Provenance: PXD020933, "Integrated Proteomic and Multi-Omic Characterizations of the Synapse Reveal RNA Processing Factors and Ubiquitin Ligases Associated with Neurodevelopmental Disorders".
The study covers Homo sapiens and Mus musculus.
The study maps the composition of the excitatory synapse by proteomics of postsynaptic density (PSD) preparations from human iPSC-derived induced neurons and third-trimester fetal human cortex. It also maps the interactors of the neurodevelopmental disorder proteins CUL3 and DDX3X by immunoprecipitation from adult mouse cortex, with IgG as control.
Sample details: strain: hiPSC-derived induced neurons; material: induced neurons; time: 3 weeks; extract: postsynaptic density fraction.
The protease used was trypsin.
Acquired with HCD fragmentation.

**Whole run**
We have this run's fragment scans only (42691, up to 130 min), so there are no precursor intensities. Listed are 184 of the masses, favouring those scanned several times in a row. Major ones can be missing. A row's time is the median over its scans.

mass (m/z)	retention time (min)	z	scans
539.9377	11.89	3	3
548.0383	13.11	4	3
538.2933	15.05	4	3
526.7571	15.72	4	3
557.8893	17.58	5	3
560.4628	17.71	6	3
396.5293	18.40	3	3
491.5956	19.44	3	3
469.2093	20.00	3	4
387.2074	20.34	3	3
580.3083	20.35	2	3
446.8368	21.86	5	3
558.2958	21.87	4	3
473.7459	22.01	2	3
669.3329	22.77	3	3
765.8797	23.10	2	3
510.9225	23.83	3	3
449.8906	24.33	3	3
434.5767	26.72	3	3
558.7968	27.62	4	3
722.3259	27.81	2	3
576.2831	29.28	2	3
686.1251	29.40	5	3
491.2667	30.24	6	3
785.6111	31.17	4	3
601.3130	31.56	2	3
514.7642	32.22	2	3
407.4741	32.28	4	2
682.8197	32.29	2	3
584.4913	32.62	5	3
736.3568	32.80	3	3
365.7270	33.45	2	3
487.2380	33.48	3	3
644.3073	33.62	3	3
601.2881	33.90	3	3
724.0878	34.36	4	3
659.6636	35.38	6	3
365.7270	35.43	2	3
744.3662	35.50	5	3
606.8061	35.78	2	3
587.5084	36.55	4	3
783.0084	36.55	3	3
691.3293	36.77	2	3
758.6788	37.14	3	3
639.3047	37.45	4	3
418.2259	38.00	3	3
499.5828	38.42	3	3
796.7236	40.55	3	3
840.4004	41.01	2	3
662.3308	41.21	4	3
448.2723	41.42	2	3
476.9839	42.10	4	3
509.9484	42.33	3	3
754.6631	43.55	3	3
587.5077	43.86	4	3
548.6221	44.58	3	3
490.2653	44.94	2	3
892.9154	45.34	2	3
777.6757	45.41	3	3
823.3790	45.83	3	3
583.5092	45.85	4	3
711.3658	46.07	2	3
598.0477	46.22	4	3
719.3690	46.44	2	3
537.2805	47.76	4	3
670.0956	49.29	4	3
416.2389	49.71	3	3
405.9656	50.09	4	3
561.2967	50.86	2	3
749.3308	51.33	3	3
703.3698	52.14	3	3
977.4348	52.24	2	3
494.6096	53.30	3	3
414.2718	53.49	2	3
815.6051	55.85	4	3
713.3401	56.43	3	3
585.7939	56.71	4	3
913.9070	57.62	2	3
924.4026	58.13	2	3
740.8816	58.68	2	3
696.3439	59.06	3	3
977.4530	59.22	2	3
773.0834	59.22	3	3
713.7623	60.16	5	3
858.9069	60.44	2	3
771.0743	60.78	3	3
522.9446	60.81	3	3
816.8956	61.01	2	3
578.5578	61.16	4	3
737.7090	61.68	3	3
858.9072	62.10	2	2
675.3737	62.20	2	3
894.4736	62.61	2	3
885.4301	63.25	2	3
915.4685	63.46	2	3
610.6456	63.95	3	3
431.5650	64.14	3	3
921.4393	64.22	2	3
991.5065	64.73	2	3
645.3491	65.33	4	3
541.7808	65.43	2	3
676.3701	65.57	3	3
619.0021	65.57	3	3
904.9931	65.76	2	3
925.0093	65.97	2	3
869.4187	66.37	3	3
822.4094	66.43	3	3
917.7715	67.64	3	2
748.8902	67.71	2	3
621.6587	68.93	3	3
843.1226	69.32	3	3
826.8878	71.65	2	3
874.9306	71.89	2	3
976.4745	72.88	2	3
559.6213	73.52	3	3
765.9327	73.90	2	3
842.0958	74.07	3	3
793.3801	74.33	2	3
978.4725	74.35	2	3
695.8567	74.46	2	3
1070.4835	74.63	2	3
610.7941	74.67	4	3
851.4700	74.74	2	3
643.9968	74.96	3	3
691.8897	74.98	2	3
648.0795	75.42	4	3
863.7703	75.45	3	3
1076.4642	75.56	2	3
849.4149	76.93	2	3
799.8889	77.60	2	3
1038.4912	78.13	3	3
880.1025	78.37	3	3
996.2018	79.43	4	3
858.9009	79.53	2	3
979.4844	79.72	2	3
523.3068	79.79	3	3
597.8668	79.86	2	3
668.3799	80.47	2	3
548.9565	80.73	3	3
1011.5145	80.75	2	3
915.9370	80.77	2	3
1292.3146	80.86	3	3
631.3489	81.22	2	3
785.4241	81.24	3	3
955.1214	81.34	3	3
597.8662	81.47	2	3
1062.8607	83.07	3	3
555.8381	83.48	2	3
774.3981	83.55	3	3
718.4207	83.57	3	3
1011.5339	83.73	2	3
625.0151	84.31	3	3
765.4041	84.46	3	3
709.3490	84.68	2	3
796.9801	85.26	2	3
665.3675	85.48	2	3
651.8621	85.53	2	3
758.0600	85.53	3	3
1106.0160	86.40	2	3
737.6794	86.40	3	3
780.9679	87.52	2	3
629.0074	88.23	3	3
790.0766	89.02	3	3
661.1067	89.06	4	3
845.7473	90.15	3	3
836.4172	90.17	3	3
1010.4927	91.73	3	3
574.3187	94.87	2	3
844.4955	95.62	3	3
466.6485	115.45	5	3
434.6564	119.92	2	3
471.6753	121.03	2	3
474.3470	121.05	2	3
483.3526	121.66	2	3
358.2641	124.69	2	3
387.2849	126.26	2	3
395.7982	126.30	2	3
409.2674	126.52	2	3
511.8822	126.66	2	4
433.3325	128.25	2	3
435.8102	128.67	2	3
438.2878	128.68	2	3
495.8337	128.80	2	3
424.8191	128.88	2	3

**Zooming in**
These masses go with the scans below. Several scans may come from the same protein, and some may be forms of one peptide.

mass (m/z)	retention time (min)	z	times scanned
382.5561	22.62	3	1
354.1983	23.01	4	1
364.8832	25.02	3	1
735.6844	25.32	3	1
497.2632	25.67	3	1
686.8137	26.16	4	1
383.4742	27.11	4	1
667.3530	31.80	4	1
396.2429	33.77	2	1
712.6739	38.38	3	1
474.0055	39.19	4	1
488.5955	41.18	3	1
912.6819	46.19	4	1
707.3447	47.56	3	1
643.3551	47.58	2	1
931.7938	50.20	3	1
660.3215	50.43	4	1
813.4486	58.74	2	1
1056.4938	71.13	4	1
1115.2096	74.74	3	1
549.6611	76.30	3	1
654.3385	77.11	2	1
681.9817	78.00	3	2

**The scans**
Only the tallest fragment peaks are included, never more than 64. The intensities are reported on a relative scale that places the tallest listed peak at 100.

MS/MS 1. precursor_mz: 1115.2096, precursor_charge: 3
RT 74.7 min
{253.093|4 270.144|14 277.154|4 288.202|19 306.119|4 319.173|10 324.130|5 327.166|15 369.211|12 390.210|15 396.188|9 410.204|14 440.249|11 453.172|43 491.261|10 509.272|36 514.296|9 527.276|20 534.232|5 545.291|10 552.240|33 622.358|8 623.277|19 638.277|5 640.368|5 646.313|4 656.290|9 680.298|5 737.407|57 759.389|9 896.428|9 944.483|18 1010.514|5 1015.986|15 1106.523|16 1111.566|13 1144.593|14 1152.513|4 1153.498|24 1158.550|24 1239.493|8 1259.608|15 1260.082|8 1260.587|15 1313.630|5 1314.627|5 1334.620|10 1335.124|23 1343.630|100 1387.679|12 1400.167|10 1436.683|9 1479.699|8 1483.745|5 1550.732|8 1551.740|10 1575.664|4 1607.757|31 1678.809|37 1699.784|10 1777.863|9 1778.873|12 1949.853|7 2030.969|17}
Explained peaks: y_3 +SGR (319.173), y_4 +A (390.210), y_5 +H (527.276), y_7 +PL (737.407), y_7++ (369.211), y_9 +C(+57.02)I (1010.514), y_10 +T (1111.566), y_12 +SD (1313.630), y_14 +GL (1483.745), y_16 +SE (1699.784), y_19++ +PSF (1015.986), y_22++ +SPT (1158.550), y_26++ (1343.630), y_27++ +L (1400.167), b_6 (545.291), b_21 (2030.969), y_21-NH3++ (1106.523), y_26-H2O++ (1334.620), y_26-NH3++ (1335.124), b_3-H2O (270.144), b_7-H2O (640.368), y_12 isotope (1314.627)
Interpretation: SISVSALPASDSPTPSFSEGLSDTC(+57.02)IPLHASGR, probability 90%

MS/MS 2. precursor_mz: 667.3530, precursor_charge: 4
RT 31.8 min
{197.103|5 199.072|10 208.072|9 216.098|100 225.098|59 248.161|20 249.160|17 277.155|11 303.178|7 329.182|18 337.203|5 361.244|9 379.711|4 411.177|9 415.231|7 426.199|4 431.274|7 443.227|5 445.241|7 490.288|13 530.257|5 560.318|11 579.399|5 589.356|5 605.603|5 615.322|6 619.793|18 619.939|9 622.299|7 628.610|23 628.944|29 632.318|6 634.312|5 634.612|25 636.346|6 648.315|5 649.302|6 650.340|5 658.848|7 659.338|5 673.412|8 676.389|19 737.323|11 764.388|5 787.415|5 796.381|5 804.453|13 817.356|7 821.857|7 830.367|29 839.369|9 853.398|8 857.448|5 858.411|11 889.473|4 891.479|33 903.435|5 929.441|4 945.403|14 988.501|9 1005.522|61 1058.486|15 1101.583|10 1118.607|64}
Explained peaks: -
Interpretation: none found

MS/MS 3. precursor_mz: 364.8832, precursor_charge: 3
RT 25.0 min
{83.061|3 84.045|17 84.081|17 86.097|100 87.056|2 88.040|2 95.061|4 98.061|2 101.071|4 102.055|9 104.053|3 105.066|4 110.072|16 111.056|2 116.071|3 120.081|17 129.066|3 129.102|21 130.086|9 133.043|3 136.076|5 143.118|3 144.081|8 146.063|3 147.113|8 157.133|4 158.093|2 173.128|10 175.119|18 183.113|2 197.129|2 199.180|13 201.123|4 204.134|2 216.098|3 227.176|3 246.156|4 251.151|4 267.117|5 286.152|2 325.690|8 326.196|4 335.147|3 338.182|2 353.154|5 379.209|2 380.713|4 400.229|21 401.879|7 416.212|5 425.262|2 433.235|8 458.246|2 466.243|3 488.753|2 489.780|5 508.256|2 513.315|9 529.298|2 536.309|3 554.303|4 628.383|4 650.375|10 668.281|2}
Explained peaks: y_1 +R (175.119), y_3 +PQ (400.229), y_4 +L (513.315), y_5 +H (650.375), y_5++ (325.690), y_7++ +SQ (433.235), y_8++ +L (489.780), b_2 +LL (227.176), y_1-NH3 (158.093), y_2-NH3 (286.152), a_2 (199.180), int LS-CO (173.128), int LS-H2O (183.113), int LS (201.123), int SQ (216.098), int HL (251.151), int QHL (379.209), int LSQH (466.243), Imm-Q-NH3 (84.045), Imm-L/I (86.097), Imm-Q (101.071), Imm-H (110.072)
Interpretation: LLSQHLPQR picked at isotope +1, probability 85%

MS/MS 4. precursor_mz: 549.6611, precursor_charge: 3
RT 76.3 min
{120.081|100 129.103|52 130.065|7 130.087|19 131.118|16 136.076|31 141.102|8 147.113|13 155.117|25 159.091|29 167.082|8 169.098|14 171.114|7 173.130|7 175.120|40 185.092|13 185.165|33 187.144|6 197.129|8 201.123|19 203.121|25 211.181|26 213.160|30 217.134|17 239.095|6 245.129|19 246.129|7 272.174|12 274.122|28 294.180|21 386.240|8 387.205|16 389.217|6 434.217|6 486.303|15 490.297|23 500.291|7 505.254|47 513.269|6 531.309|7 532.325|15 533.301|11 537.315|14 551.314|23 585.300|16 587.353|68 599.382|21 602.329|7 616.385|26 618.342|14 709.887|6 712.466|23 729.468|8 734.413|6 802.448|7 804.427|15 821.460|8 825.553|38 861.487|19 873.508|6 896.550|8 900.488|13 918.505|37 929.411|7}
Explained peaks: y_1 +R (175.120), y_4 +TLT (490.297), y_5 +P (587.353), y_5++ (294.180), y_7 +SF (821.460), y_8 +P (918.505), b_5 (616.385), b_6 +L (729.468), y_7-NH3 (804.427), int FQL (389.217), Imm-F (120.081)
Interpretation: KVFQLLPSFPTLTR, probability 99%
Probably co-isolated: LC(+57.02)LLLTLPR (2+, m/z 549.84): y_2 (272.174), b_2 (274.122), b_3 (387.205), y_4 (486.303), b_4 (500.291), y_7 (825.553)

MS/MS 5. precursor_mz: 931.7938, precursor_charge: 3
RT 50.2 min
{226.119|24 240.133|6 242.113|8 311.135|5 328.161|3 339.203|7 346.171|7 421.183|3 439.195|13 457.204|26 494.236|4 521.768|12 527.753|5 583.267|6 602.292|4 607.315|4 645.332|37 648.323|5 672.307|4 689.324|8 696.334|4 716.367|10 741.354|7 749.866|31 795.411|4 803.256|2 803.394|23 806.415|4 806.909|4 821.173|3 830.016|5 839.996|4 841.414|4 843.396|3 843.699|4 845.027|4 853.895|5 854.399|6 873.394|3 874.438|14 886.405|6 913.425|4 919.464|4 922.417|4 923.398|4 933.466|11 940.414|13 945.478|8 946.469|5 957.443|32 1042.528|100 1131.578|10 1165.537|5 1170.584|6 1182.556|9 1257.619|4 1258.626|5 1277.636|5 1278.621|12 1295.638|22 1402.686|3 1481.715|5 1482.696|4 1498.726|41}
Explained peaks: y_7 (645.332), y_8 +A (716.367), y_9 +S (803.394), y_10 +A (874.438), y_11 +A (945.478), y_12 +P (1042.528), y_12++ (521.768), y_13 +Q (1170.584), y_14 +S (1257.619), y_17 +PGS (1498.726), y_17++ (749.866), y_18++ +L (806.415), b_3 +APA (240.133), b_6 +TFN (602.292), b_7 +S (689.324), b_9 +PG (843.396), b_10 +N (957.443), b_12 +PQ (1182.556), b_13 +L (1295.638), y_17-NH3++ (741.354), b_7-NH3 (672.307), b_10-NH3 (940.414), b_12-NH3 (1165.537), b_13-NH3 (1278.621), int PQ (226.119), int SPG (242.113), int PQL (339.203), int PGSSQ (457.204), int PGNPQ (494.236), y_14 isotope (1258.626)
Interpretation: APATFNSPGNPQLPGSSQPAASAPSSAAGR, probability 99%

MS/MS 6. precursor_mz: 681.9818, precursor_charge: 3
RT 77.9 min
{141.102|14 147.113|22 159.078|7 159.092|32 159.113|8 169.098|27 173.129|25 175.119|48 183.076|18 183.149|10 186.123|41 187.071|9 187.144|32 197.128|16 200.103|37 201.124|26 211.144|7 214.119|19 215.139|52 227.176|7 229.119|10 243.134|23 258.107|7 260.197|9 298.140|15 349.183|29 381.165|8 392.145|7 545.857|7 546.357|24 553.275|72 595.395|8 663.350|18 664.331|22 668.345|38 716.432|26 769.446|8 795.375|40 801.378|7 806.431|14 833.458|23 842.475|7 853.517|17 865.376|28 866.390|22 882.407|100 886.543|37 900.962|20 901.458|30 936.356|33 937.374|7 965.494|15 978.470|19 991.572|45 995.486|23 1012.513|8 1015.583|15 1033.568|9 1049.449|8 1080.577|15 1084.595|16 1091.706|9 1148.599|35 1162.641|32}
Explained peaks: y_1 +R (175.119), y_3 +SS (349.183), y_5 +GF (553.275), y_7 +NQ (795.375), y_8 +S (882.407), y_9 +L (995.486), b_8 (936.356), b_9 +L (1049.449), y_8-NH3 (865.376), y_9-NH3 (978.470), b_2-H2O (169.098), b_3-H2O (298.140), a_2 (159.113), int DFE (392.145)
Interpretation: VSENDFEDLLSNQGFSSR, probability 90%

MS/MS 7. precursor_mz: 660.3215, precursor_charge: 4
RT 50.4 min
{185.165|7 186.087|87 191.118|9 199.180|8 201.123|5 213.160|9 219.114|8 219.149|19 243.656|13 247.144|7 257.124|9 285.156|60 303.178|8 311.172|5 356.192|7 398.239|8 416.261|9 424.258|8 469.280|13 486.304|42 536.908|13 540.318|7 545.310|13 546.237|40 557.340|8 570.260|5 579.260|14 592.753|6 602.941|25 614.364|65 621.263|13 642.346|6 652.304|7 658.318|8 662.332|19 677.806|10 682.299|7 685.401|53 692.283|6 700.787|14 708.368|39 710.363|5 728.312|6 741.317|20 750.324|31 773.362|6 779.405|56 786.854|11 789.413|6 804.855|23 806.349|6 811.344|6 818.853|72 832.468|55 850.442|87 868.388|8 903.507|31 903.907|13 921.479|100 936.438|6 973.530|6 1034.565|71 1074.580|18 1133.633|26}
Explained peaks: y_4 (486.304), y_4++ (243.656), y_5 +A (557.340), y_6 +G (614.364), y_7 +A (685.401), y_8 +F (832.468), y_9 +A (903.507), b_12++ (700.787), b_13++ +V (750.324), b_14++ +H (818.853), b_14+++ (546.237), b_15++ +V (868.388), b_15+++ (579.260), b_16++ +A (903.907), b_16+++ (602.941), y_4-NH3 (469.280), y_5-NH3 (540.318), b_12-NH3++ (692.283), b_13-H2O++ (741.317)
Interpretation: C(+39.99)TYRPAM(+15.99)EGPHTVHVAFAGAPITR, probability 35%

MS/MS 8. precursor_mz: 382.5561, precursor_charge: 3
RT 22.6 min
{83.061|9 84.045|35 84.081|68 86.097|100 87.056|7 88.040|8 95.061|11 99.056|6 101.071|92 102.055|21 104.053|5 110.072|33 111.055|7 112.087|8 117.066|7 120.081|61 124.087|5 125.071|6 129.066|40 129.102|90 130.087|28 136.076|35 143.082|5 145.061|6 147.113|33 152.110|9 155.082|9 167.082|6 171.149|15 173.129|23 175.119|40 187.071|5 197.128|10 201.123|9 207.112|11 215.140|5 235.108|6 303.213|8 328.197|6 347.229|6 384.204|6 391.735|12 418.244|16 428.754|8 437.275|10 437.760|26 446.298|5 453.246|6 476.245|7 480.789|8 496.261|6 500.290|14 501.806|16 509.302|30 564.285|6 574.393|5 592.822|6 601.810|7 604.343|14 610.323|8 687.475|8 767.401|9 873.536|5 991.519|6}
Explained peaks: y_1 +K (147.113), y_3 +TV (347.229), y_4 +V (446.298), y_5 +K (574.393), y_6 +L (687.475), y_8 +GE (873.536), y_8++ (437.275), y_9++ +S (480.789), y_10++ +G (509.302), b_2 +GA (129.066), y_1-H2O (129.102), y_1-NH3 (130.087), y_4-NH3++ (215.140), y_10-H2O++ (500.290), b_2-H2O (111.055), a_2 (101.071), Imm-E-H2O (84.045), Imm-K-NH3 (84.081), Imm-L/I (86.097), Imm-E (102.055)
Interpretation: GAGSGELKVTVK, probability 99%

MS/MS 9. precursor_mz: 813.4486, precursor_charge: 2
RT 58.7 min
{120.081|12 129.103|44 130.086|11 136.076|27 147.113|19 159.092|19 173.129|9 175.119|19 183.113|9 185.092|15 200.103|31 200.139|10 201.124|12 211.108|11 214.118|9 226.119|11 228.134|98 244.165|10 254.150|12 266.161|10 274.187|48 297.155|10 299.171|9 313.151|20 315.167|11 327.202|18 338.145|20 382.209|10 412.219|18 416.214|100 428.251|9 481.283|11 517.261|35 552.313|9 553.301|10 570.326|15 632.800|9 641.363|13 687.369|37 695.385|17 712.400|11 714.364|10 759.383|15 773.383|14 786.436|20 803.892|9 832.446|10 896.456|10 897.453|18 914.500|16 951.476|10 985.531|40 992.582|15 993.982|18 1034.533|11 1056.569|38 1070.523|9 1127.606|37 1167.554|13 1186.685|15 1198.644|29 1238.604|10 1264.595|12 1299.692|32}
Explained peaks: y_1 +K (147.113), y_4 +PGD (416.214), y_5 +T (517.261), y_7 +GL (687.369), y_8 +V (786.436), y_9 +Q (914.500), y_10 +A (985.531), y_11 +A (1056.569), y_12 +A (1127.606), y_13 +A (1198.644), y_14 +T (1299.692), b_2 +LN (228.134), b_3 +V (327.202), b_4 +T (428.251), b_6 +AA (570.326), b_7 +A (641.363), b_8 +A (712.400), y_1-H2O (129.103), y_1-NH3 (130.086), b_2-NH3 (211.108), b_6-H2O (552.313), b_6-NH3 (553.301), a_2 (200.139), int VT-CO (173.129), int VT-H2O (183.113), int AQ (200.103), int VT (201.124), int NV (214.118), int NVT-H2O (297.155), int AQV (299.171), int NVT (315.167)
Interpretation: LNVTAAAAQVGLTPGDK, probability 99%

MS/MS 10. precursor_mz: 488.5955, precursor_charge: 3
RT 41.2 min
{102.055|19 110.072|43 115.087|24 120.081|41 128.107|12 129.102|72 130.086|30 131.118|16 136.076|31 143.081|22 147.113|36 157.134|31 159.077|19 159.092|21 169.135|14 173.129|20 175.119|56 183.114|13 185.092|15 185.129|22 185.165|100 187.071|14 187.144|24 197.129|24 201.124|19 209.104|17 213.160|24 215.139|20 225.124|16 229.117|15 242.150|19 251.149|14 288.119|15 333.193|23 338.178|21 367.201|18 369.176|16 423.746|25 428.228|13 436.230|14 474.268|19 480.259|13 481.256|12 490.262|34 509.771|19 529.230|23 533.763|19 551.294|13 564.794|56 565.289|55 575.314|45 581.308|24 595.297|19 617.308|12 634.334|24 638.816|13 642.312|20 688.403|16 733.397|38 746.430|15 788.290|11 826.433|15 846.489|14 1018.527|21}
Explained peaks: y_1 +K (147.113), y_6 (733.397), y_6++ (367.201), y_7 +L (846.489), y_7++ (423.746), b_2 +AA (143.081), y_1-H2O (129.102), y_1-NH3 (130.086), y_11-NH3++ (617.308), b_9-H2O (826.433), a_2 (115.087), Imm-E (102.055)
Interpretation: AAAGLM(+15.99)SLLREMGK, probability 35%

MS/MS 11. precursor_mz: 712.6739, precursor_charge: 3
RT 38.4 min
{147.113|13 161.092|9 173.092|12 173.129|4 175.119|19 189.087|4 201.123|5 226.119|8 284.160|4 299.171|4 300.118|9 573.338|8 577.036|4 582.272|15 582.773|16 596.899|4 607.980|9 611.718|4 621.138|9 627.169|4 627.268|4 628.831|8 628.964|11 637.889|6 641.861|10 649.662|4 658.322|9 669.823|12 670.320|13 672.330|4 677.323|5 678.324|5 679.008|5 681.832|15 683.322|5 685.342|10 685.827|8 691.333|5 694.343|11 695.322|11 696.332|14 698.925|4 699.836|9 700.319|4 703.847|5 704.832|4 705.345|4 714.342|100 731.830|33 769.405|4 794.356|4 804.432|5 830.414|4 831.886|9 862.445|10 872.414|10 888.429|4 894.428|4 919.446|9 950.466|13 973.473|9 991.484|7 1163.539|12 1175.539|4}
Explained peaks: y_1 +K (147.113), y_6 (573.338), y_10 (919.446), y_12 +PM(+15.99) (1163.539), y_12++ (582.272), y_15++ +PSD (731.830), y_17++ +SL (831.886), y_18++ +L (888.429), b_2 +TA (173.092), b_10 (973.473), int PSD (300.118), y_12++ isotope (582.773)
Interpretation: TATSLSLPSDPM(+15.99)GDSSPGSGKK, probability 90%

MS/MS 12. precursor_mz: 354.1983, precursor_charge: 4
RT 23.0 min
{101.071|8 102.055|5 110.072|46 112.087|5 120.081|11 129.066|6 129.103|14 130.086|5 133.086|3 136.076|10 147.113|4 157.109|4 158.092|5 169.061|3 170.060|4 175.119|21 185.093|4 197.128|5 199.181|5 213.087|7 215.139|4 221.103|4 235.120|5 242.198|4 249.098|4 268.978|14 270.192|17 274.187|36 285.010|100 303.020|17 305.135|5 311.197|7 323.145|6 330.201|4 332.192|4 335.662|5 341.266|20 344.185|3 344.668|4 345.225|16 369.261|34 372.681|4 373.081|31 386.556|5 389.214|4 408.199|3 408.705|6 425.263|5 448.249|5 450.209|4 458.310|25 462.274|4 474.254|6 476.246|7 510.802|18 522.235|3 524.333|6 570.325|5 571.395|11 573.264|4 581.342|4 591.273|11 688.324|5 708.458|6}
Explained peaks: y_1 +R (175.119), y_3 +GL (345.225), y_4 +I (458.310), y_5 +L (571.395), y_6 +H (708.458), y_8++ +SQ (462.274), y_9++ +P (510.802), y_10+++ +H (386.556), y_12+++ +GQ (448.249), b_2 +AG (129.066), y_1-H2O (157.109), y_1-NH3 (158.092), y_10-H2O++ (570.325), b_7-H2O (688.324), a_2 (101.071), int GQH (323.145), int QHPS (450.209), Imm-H (110.072), Imm-R-NH3 (112.087)
Interpretation: AGQHPSQHLIGLR, probability 99%
Probably co-isolated: RLVPDSDVR (3+, m/z 352.87): b_2 (270.192), y_2 (274.187), b_3 (369.261), y_3 (389.214), y_4 (476.246), b_5 (581.342), y_5 (591.273)

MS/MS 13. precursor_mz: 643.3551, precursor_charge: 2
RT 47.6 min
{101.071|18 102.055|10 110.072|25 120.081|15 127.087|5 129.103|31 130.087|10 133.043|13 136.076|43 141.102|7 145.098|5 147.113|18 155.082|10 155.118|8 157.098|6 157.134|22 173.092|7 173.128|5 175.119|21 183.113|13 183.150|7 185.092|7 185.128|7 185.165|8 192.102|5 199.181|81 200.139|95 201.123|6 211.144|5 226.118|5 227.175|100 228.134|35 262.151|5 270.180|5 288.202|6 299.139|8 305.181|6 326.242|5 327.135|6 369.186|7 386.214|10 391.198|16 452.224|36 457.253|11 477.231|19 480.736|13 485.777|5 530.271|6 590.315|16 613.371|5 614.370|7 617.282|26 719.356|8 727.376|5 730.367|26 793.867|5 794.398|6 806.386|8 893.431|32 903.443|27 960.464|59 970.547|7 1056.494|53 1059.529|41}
Explained peaks: y_1 +K (147.113), y_3 +AS (305.181), y_5 +GD (477.231), y_6 +I (590.315), y_7 +E (719.356), y_8 +S (806.386), y_9 +P (903.443), y_9++ (452.224), y_10 +G (960.464), y_10++ (480.736), y_11 +V (1059.529), y_11++ (530.271), b_2 +IL (227.175), b_3 +V (326.242), y_1-H2O (129.103), y_1-NH3 (130.087), a_2 (199.181), int LVG (270.180), Imm-E (102.055)
Interpretation: ILVGPSEIGDASK, probability 99%
Probably co-isolated: NIYYLC(+57.02)APNR (2+, m/z 642.31): y_1 (175.119), b_2 (228.134), y_3 (386.214), b_3 (391.198), y_4 (457.253), y_5 (617.282), y_6 (730.367), y_7 (893.431), y_8 (1056.494)

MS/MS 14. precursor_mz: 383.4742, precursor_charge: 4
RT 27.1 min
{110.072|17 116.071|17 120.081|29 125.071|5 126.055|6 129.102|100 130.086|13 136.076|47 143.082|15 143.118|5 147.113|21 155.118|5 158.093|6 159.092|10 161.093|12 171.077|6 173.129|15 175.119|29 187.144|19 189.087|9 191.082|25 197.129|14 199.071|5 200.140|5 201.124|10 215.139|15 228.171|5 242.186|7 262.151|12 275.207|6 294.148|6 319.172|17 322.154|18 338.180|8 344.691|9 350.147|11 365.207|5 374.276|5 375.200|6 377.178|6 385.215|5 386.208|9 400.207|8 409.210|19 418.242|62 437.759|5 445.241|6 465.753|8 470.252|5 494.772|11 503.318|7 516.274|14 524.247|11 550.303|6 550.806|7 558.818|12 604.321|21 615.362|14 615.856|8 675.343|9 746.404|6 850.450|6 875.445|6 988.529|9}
Explained peaks: y_1 +K (147.113), y_2 +K (275.207), y_3 +V (374.276), y_4 +E (503.318), y_6 +NE (746.404), y_7 +E (875.445), y_8 +I (988.529), y_8++ (494.772), y_9++ +K (558.818), y_10++ +L (615.362), b_2 +LS (201.124), y_1-H2O (129.102), y_1-NH3 (130.086), y_9-NH3++ (550.303), a_2 (173.129), y_9-NH3++ isotope (550.806)
Interpretation: LSTLKIENEEVKK, probability 99%

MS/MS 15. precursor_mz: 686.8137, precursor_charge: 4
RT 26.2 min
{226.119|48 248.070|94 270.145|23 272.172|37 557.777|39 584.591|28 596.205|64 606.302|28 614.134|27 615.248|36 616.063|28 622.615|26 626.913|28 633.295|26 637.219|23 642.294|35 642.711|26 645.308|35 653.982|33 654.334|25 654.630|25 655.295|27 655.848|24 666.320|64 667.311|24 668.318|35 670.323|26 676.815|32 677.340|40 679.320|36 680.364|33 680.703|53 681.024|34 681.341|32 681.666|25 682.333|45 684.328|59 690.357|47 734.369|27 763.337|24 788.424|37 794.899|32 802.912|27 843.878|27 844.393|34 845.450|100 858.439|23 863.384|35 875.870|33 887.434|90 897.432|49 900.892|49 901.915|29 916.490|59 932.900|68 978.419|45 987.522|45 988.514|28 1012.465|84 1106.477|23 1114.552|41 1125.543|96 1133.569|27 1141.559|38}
Explained peaks: y_15++ (875.870), y_17++ +GG (932.900), y_18+++ +V (655.295), b_7 (684.328), y_15-CH4SO++ (843.878), b_7-H2O (666.320)
Interpretation: VVSHSSSPVGGPEGERQGAIC(+57.02)DSEM(+15.99)R, probability 60%
Probably co-isolated: SC(+57.02)LDYQTQETK (2+, m/z 686.81): b_2 (248.070), y_6 (734.369), y_7 (897.432), y_8 (1012.465), y_9 (1125.543)

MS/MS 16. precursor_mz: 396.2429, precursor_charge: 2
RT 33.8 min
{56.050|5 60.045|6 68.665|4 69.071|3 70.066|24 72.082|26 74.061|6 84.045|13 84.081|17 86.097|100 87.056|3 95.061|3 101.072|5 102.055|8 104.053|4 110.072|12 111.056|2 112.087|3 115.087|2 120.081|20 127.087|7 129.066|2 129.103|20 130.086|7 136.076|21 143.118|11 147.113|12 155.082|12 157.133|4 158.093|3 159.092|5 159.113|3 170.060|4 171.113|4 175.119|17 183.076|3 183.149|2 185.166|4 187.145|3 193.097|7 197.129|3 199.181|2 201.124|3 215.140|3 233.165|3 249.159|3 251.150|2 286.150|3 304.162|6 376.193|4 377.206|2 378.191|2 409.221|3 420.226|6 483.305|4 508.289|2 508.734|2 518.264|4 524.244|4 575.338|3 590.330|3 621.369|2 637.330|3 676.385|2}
Explained peaks: -
Interpretation: no confident match

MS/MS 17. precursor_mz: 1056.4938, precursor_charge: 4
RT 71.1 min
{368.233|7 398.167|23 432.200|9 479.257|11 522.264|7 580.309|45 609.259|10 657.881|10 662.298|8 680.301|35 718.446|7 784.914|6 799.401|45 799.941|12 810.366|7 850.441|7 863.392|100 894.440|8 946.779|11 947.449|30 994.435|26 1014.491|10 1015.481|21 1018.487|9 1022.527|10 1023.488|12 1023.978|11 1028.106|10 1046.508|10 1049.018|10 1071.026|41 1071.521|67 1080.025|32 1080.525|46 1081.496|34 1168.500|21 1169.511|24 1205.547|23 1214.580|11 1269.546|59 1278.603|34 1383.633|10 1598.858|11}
Explained peaks: y_4 (522.264), y_7 +PED (863.392), y_7++ (432.200), y_8 +M (994.435), y_10 +SS (1168.500), y_11 +T (1269.546), b_4 (479.257), b_5 +T (580.309), b_9 (1022.527), b_18++ (1023.488), b_19++ +I (1080.025), b_22++ +PGD (1214.580), b_23++ +Q (1278.603), b_28+++ (1018.487), y_11-CH4SO (1205.547), b_19-H2O++ (1071.026), b_19-NH3++ (1071.521), int PGDQ (398.167), b_19++ isotope (1080.525), y_10 isotope (1169.511)
Interpretation: DLIHTPLTMPANQHTC(+57.02)QSIPGDQPN(+0.98)AITSSMPEDSLM(+15.99)R picked at isotope +2, probability 45%; else DLIHTPLTMPANQHTC(+57.02)QSIPGDQPNAITSSMPEDSLM(+15.99)R picked at isotope +3, probability 40%
Deamidation and a 13C precursor both add about 1 Da.

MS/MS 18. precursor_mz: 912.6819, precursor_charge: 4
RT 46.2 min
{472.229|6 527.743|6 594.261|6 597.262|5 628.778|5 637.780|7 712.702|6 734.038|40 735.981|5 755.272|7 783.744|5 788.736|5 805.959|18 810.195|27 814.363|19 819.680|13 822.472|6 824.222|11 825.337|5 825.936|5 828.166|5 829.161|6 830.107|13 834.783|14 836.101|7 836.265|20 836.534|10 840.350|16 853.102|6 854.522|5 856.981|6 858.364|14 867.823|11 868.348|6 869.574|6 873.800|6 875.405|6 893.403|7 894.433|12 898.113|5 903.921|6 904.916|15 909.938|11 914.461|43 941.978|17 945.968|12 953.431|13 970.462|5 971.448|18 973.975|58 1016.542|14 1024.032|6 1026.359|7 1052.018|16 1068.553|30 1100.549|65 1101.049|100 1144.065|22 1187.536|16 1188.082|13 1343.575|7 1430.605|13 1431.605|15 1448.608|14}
Explained peaks: y_9 (1016.542), y_16++ (909.938), y_18++ +GA (973.975), y_20++ +GV (1052.018), y_21++ +P (1100.549), y_21+++ (734.038), y_22++ +S (1144.065), b_6 (597.262), b_9 +SSS (858.364), b_10 +L (971.448), b_12 +TD (1187.536), b_12++ (594.261), b_13++ +S (637.780), b_15 +SS (1448.608), y_18-CH4SO++ (941.978), y_21-CH4SO++ (1068.553), b_9-H2O (840.350), b_10-H2O (953.431), b_11-H2O++ (527.743), b_13-H2O++ (628.778), b_14-H2O (1343.575), b_15-H2O (1430.605), y_21++ isotope (1101.049), b_15-H2O isotope (1431.605)
Interpretation: SDSHGLSSSLTDSSSPGVGASC(+57.02)RPSSQPIM(+15.99)SQSLPK, probability 90%

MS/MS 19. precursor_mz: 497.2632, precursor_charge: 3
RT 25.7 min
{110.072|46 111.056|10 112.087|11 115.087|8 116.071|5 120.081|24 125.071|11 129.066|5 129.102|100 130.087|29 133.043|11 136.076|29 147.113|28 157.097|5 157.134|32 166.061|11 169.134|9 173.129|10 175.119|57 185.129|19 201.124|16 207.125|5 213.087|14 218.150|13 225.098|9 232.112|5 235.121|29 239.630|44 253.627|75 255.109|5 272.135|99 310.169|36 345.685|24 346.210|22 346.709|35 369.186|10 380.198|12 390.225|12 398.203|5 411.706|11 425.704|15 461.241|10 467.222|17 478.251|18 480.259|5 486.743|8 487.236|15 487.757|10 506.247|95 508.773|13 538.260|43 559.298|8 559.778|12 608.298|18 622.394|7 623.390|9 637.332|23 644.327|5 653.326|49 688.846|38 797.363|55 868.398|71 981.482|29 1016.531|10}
Explained peaks: y_1 +K (147.113), y_2 +A (218.150), y_9 (1016.531), y_9++ (508.773), y_10++ +T (559.298), y_12++ +GM (653.326), y_13++ +A (688.846), b_2 +LA (185.129), b_9++ (478.251), y_1-H2O (129.102), y_1-NH3 (130.087), y_2-NH3 (201.124), y_12-H2O++ (644.327), a_2 (157.134), Imm-R-NH3 (112.087)
Interpretation: LAGMTPVREESTAK, probability 99%
Probably co-isolated: RDPHLAC(+57.02)VAYER (3+, m/z 496.25): y_1 (175.119), b_2 (272.135), b_3 (369.186), y_3 (467.222), b_4 (506.247), y_4 (538.260), y_5 (637.332), y_6 (797.363), y_7 (868.398), y_8 (981.482)

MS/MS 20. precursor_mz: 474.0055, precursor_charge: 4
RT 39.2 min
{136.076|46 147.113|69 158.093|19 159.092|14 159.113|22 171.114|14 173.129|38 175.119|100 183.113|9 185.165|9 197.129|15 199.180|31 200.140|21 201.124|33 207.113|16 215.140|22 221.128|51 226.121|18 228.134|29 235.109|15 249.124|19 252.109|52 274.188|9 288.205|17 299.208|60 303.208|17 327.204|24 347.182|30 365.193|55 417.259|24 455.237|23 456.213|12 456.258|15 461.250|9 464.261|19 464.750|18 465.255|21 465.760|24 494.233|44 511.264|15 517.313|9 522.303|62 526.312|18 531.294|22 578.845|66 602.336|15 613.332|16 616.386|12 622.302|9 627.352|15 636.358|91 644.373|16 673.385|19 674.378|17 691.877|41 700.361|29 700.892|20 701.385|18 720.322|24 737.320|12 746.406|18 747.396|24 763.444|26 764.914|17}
Explained peaks: y_1 +R (175.119), y_2 +K (303.208), y_3 +N (417.259), y_8++ (522.303), y_9++ +L (578.845), y_10++ +D (636.358), y_12++ +EQ (764.914), b_2 +HN (252.109), b_3 +L (365.193), b_4 +E (494.233), b_5 +Q (622.302), b_6 +D (737.320), y_1-NH3 (158.093), y_7-NH3++ (464.261), y_10-H2O++ (627.352), y_11-NH3++ (691.877), b_3-H2O (347.182)
Interpretation: HNLEQDLVREELNKR, probability 99%

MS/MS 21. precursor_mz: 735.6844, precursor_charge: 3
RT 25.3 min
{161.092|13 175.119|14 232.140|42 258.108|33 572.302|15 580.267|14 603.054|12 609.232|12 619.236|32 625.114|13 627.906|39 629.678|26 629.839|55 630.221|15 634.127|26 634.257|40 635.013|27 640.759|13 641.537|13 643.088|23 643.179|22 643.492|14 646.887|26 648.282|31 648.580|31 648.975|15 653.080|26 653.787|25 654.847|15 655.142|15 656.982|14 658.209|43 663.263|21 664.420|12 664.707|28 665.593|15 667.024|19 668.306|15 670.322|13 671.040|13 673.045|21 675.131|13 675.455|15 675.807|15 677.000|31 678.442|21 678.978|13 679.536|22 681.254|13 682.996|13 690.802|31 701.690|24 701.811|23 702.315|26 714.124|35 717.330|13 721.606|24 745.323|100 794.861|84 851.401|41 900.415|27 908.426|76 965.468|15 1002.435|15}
Explained peaks: y_1 +R (175.119), y_2 +G (232.140), y_8 (1002.435), y_12++ (701.811), y_13++ +S (745.323), y_14++ +V (794.861), y_15++ +L (851.401), y_16++ +N (908.426), b_13++ (670.322), b_3-H2O (258.108), a_2 (161.092), y_12++ isotope (702.315)
Interpretation: TSSINLVSSNAQHTC(+57.02)KEDGR picked at isotope +1, probability 90%

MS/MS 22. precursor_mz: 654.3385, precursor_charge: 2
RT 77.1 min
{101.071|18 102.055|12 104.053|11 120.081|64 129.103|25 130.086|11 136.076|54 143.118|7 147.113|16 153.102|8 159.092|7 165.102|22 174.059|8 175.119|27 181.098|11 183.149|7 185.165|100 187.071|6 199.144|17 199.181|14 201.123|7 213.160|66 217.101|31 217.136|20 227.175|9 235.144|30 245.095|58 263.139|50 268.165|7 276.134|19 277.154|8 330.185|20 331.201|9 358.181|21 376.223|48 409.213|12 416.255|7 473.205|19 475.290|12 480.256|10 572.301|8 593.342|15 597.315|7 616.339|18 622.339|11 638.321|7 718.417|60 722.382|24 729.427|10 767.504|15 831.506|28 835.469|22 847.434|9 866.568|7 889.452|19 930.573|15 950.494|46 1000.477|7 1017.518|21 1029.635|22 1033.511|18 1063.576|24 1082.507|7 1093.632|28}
Explained peaks: -
Interpretation: none found
Some peaks fit a peptide that may have been co-isolated: VIYVLPM(+15.99)LTIK (2+, m/z 653.40): y_1 (147.113), b_2 (213.160), b_3 (376.223), b_4 (475.290), y_6 (718.417), y_7 (831.506), y_8 (930.573), y_9 (1093.632)

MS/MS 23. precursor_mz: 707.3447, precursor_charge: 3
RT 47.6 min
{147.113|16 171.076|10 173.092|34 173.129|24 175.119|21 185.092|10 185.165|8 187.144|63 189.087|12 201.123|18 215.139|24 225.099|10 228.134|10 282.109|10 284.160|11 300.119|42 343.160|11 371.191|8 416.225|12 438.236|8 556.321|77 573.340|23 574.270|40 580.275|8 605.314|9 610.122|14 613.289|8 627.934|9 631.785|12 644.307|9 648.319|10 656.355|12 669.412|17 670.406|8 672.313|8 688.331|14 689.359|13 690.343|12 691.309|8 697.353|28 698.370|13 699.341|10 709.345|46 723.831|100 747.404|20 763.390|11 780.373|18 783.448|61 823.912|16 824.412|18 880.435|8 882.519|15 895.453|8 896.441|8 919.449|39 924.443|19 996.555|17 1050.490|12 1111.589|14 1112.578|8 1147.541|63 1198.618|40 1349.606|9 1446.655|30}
Against scan 11, the neutral mass is about 15.99 Da lighter. Recurring here: scan 11's b_2, y_1, y_6 and y_10. Shifted by that mass, divided by the ion's charge: scan 11's y_12 to 1147.541, y_12++ to 574.270, y_15++ to 723.831, y_18++ to 880.435.
Explained peaks: y_1 +K (147.113), y_6 (573.340), y_8 +SS (747.404), y_10 +GD (919.449), y_11 +M (1050.490), y_12 +P (1147.541), y_12++ (574.270), y_13++ +D (631.785), y_14 +S (1349.606), y_15 +P (1446.655), y_15++ (723.831), y_16++ +L (780.373), y_18++ +LS (880.435), b_2 +TA (173.092), b_4-H2O (343.160), b_7-H2O (656.355), int PSD-H2O (282.109), int PSD (300.119)
Interpretation: TATSLSLPSDPMGDSSPGSGKK, probability 99%
Probably co-isolated: TLSDNVNLPQGVR (2+, m/z 706.88): y_1 (175.119), b_2 (215.139), y_5 (556.321), y_7 (783.448), y_8 (882.519), y_9 (996.555), y_10 (1111.589), y_11 (1198.618)

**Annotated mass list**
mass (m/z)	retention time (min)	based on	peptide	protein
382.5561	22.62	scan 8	GAGSGELKVTVK	FLNC (or a close relative)
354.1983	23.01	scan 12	AGQHPSQHLIGLR	VEZT
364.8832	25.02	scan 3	LLSQHLPQR picked at isotope +1	-
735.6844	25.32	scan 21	TSSINLVSSNAQHTC(+57.02)KEDGR picked at isotope +1	GPRIN3
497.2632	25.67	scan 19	LAGMTPVREESTAK	GPRIN3
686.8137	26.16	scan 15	VVSHSSSPVGGPEGERQGAIC(+57.02)DSEM(+15.99)R (uncertain)	GPRIN3, if the peptide is right
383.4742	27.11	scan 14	LSTLKIENEEVKK	SRGAP2 (or a close relative)
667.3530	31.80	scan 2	not assigned	-
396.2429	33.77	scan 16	not assigned	-
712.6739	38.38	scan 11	TATSLSLPSDPM(+15.99)GDSSPGSGKK	GPRIN3
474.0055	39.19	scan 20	HNLEQDLVREELNKR	TAOK1
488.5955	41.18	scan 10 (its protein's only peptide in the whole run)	AAAGLM(+15.99)SLLREMGK (only a guess)	Cdc27, if the peptide is right (rests on one peptide)
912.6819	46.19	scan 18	SDSHGLSSSLTDSSSPGVGASC(+57.02)RPSSQPIM(+15.99)SQSLPK	SRGAP2
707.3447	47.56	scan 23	TATSLSLPSDPMGDSSPGSGKK	GPRIN3
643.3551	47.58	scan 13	ILVGPSEIGDASK	FLNC
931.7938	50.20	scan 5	APATFNSPGNPQLPGSSQPAASAPSSAAGR	GPRIN3
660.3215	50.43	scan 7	C(+39.99)TYRPAM(+15.99)EGPHTVHVAFAGAPITR (only a guess)	FLNC, if the peptide is right
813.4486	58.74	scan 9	LNVTAAAAQVGLTPGDK	GPRIN3
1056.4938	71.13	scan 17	DLIHTPLTMPANQHTC(+57.02)QSIPGDQPN(+0.98)AITSSMPEDSLM(+15.99)R picked at isotope +2 (uncertain)	GPRIN3
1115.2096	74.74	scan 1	SISVSALPASDSPTPSFSEGLSDTC(+57.02)IPLHASGR	KSR1
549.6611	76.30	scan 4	KVFQLLPSFPTLTR	KSR1
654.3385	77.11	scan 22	not assigned	-
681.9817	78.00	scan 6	VSENDFEDLLSNQGFSSR	GAK

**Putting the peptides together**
- Scans 1 and 4: 2 peptides of Kinase suppressor of Ras 1 (KSR1, Q8IVT5). These scans cover residues 227-259 and 295-308 of its 923 residues.
- Scans 5, 9, 11, 17, 19, 21 and 23: 6 peptides of G protein-regulated inducer of neurite outgrowth 3 (GPRIN3, Q6ZVF9). These scans cover residues 90-157, 420-453, 601-622 and 647-663 of its 776 residues. Scan 15 may belong here too.
- Scans 8 and 13: 2 peptides of Filamin-C (FLNC, Q14315). These scans cover residues 503-514 and 2031-2043 of its 2725 residues. 1 of the peptides could also come from a close relative. Scan 7 may belong here too.
- Scans 14 and 18: 2 peptides of SLIT-ROBO Rho GTPase-activating protein 2 (SRGAP2, O75044). These scans cover residues 377-389 and 852-887 of its 1071 residues. 1 of the peptides could also come from a close relative.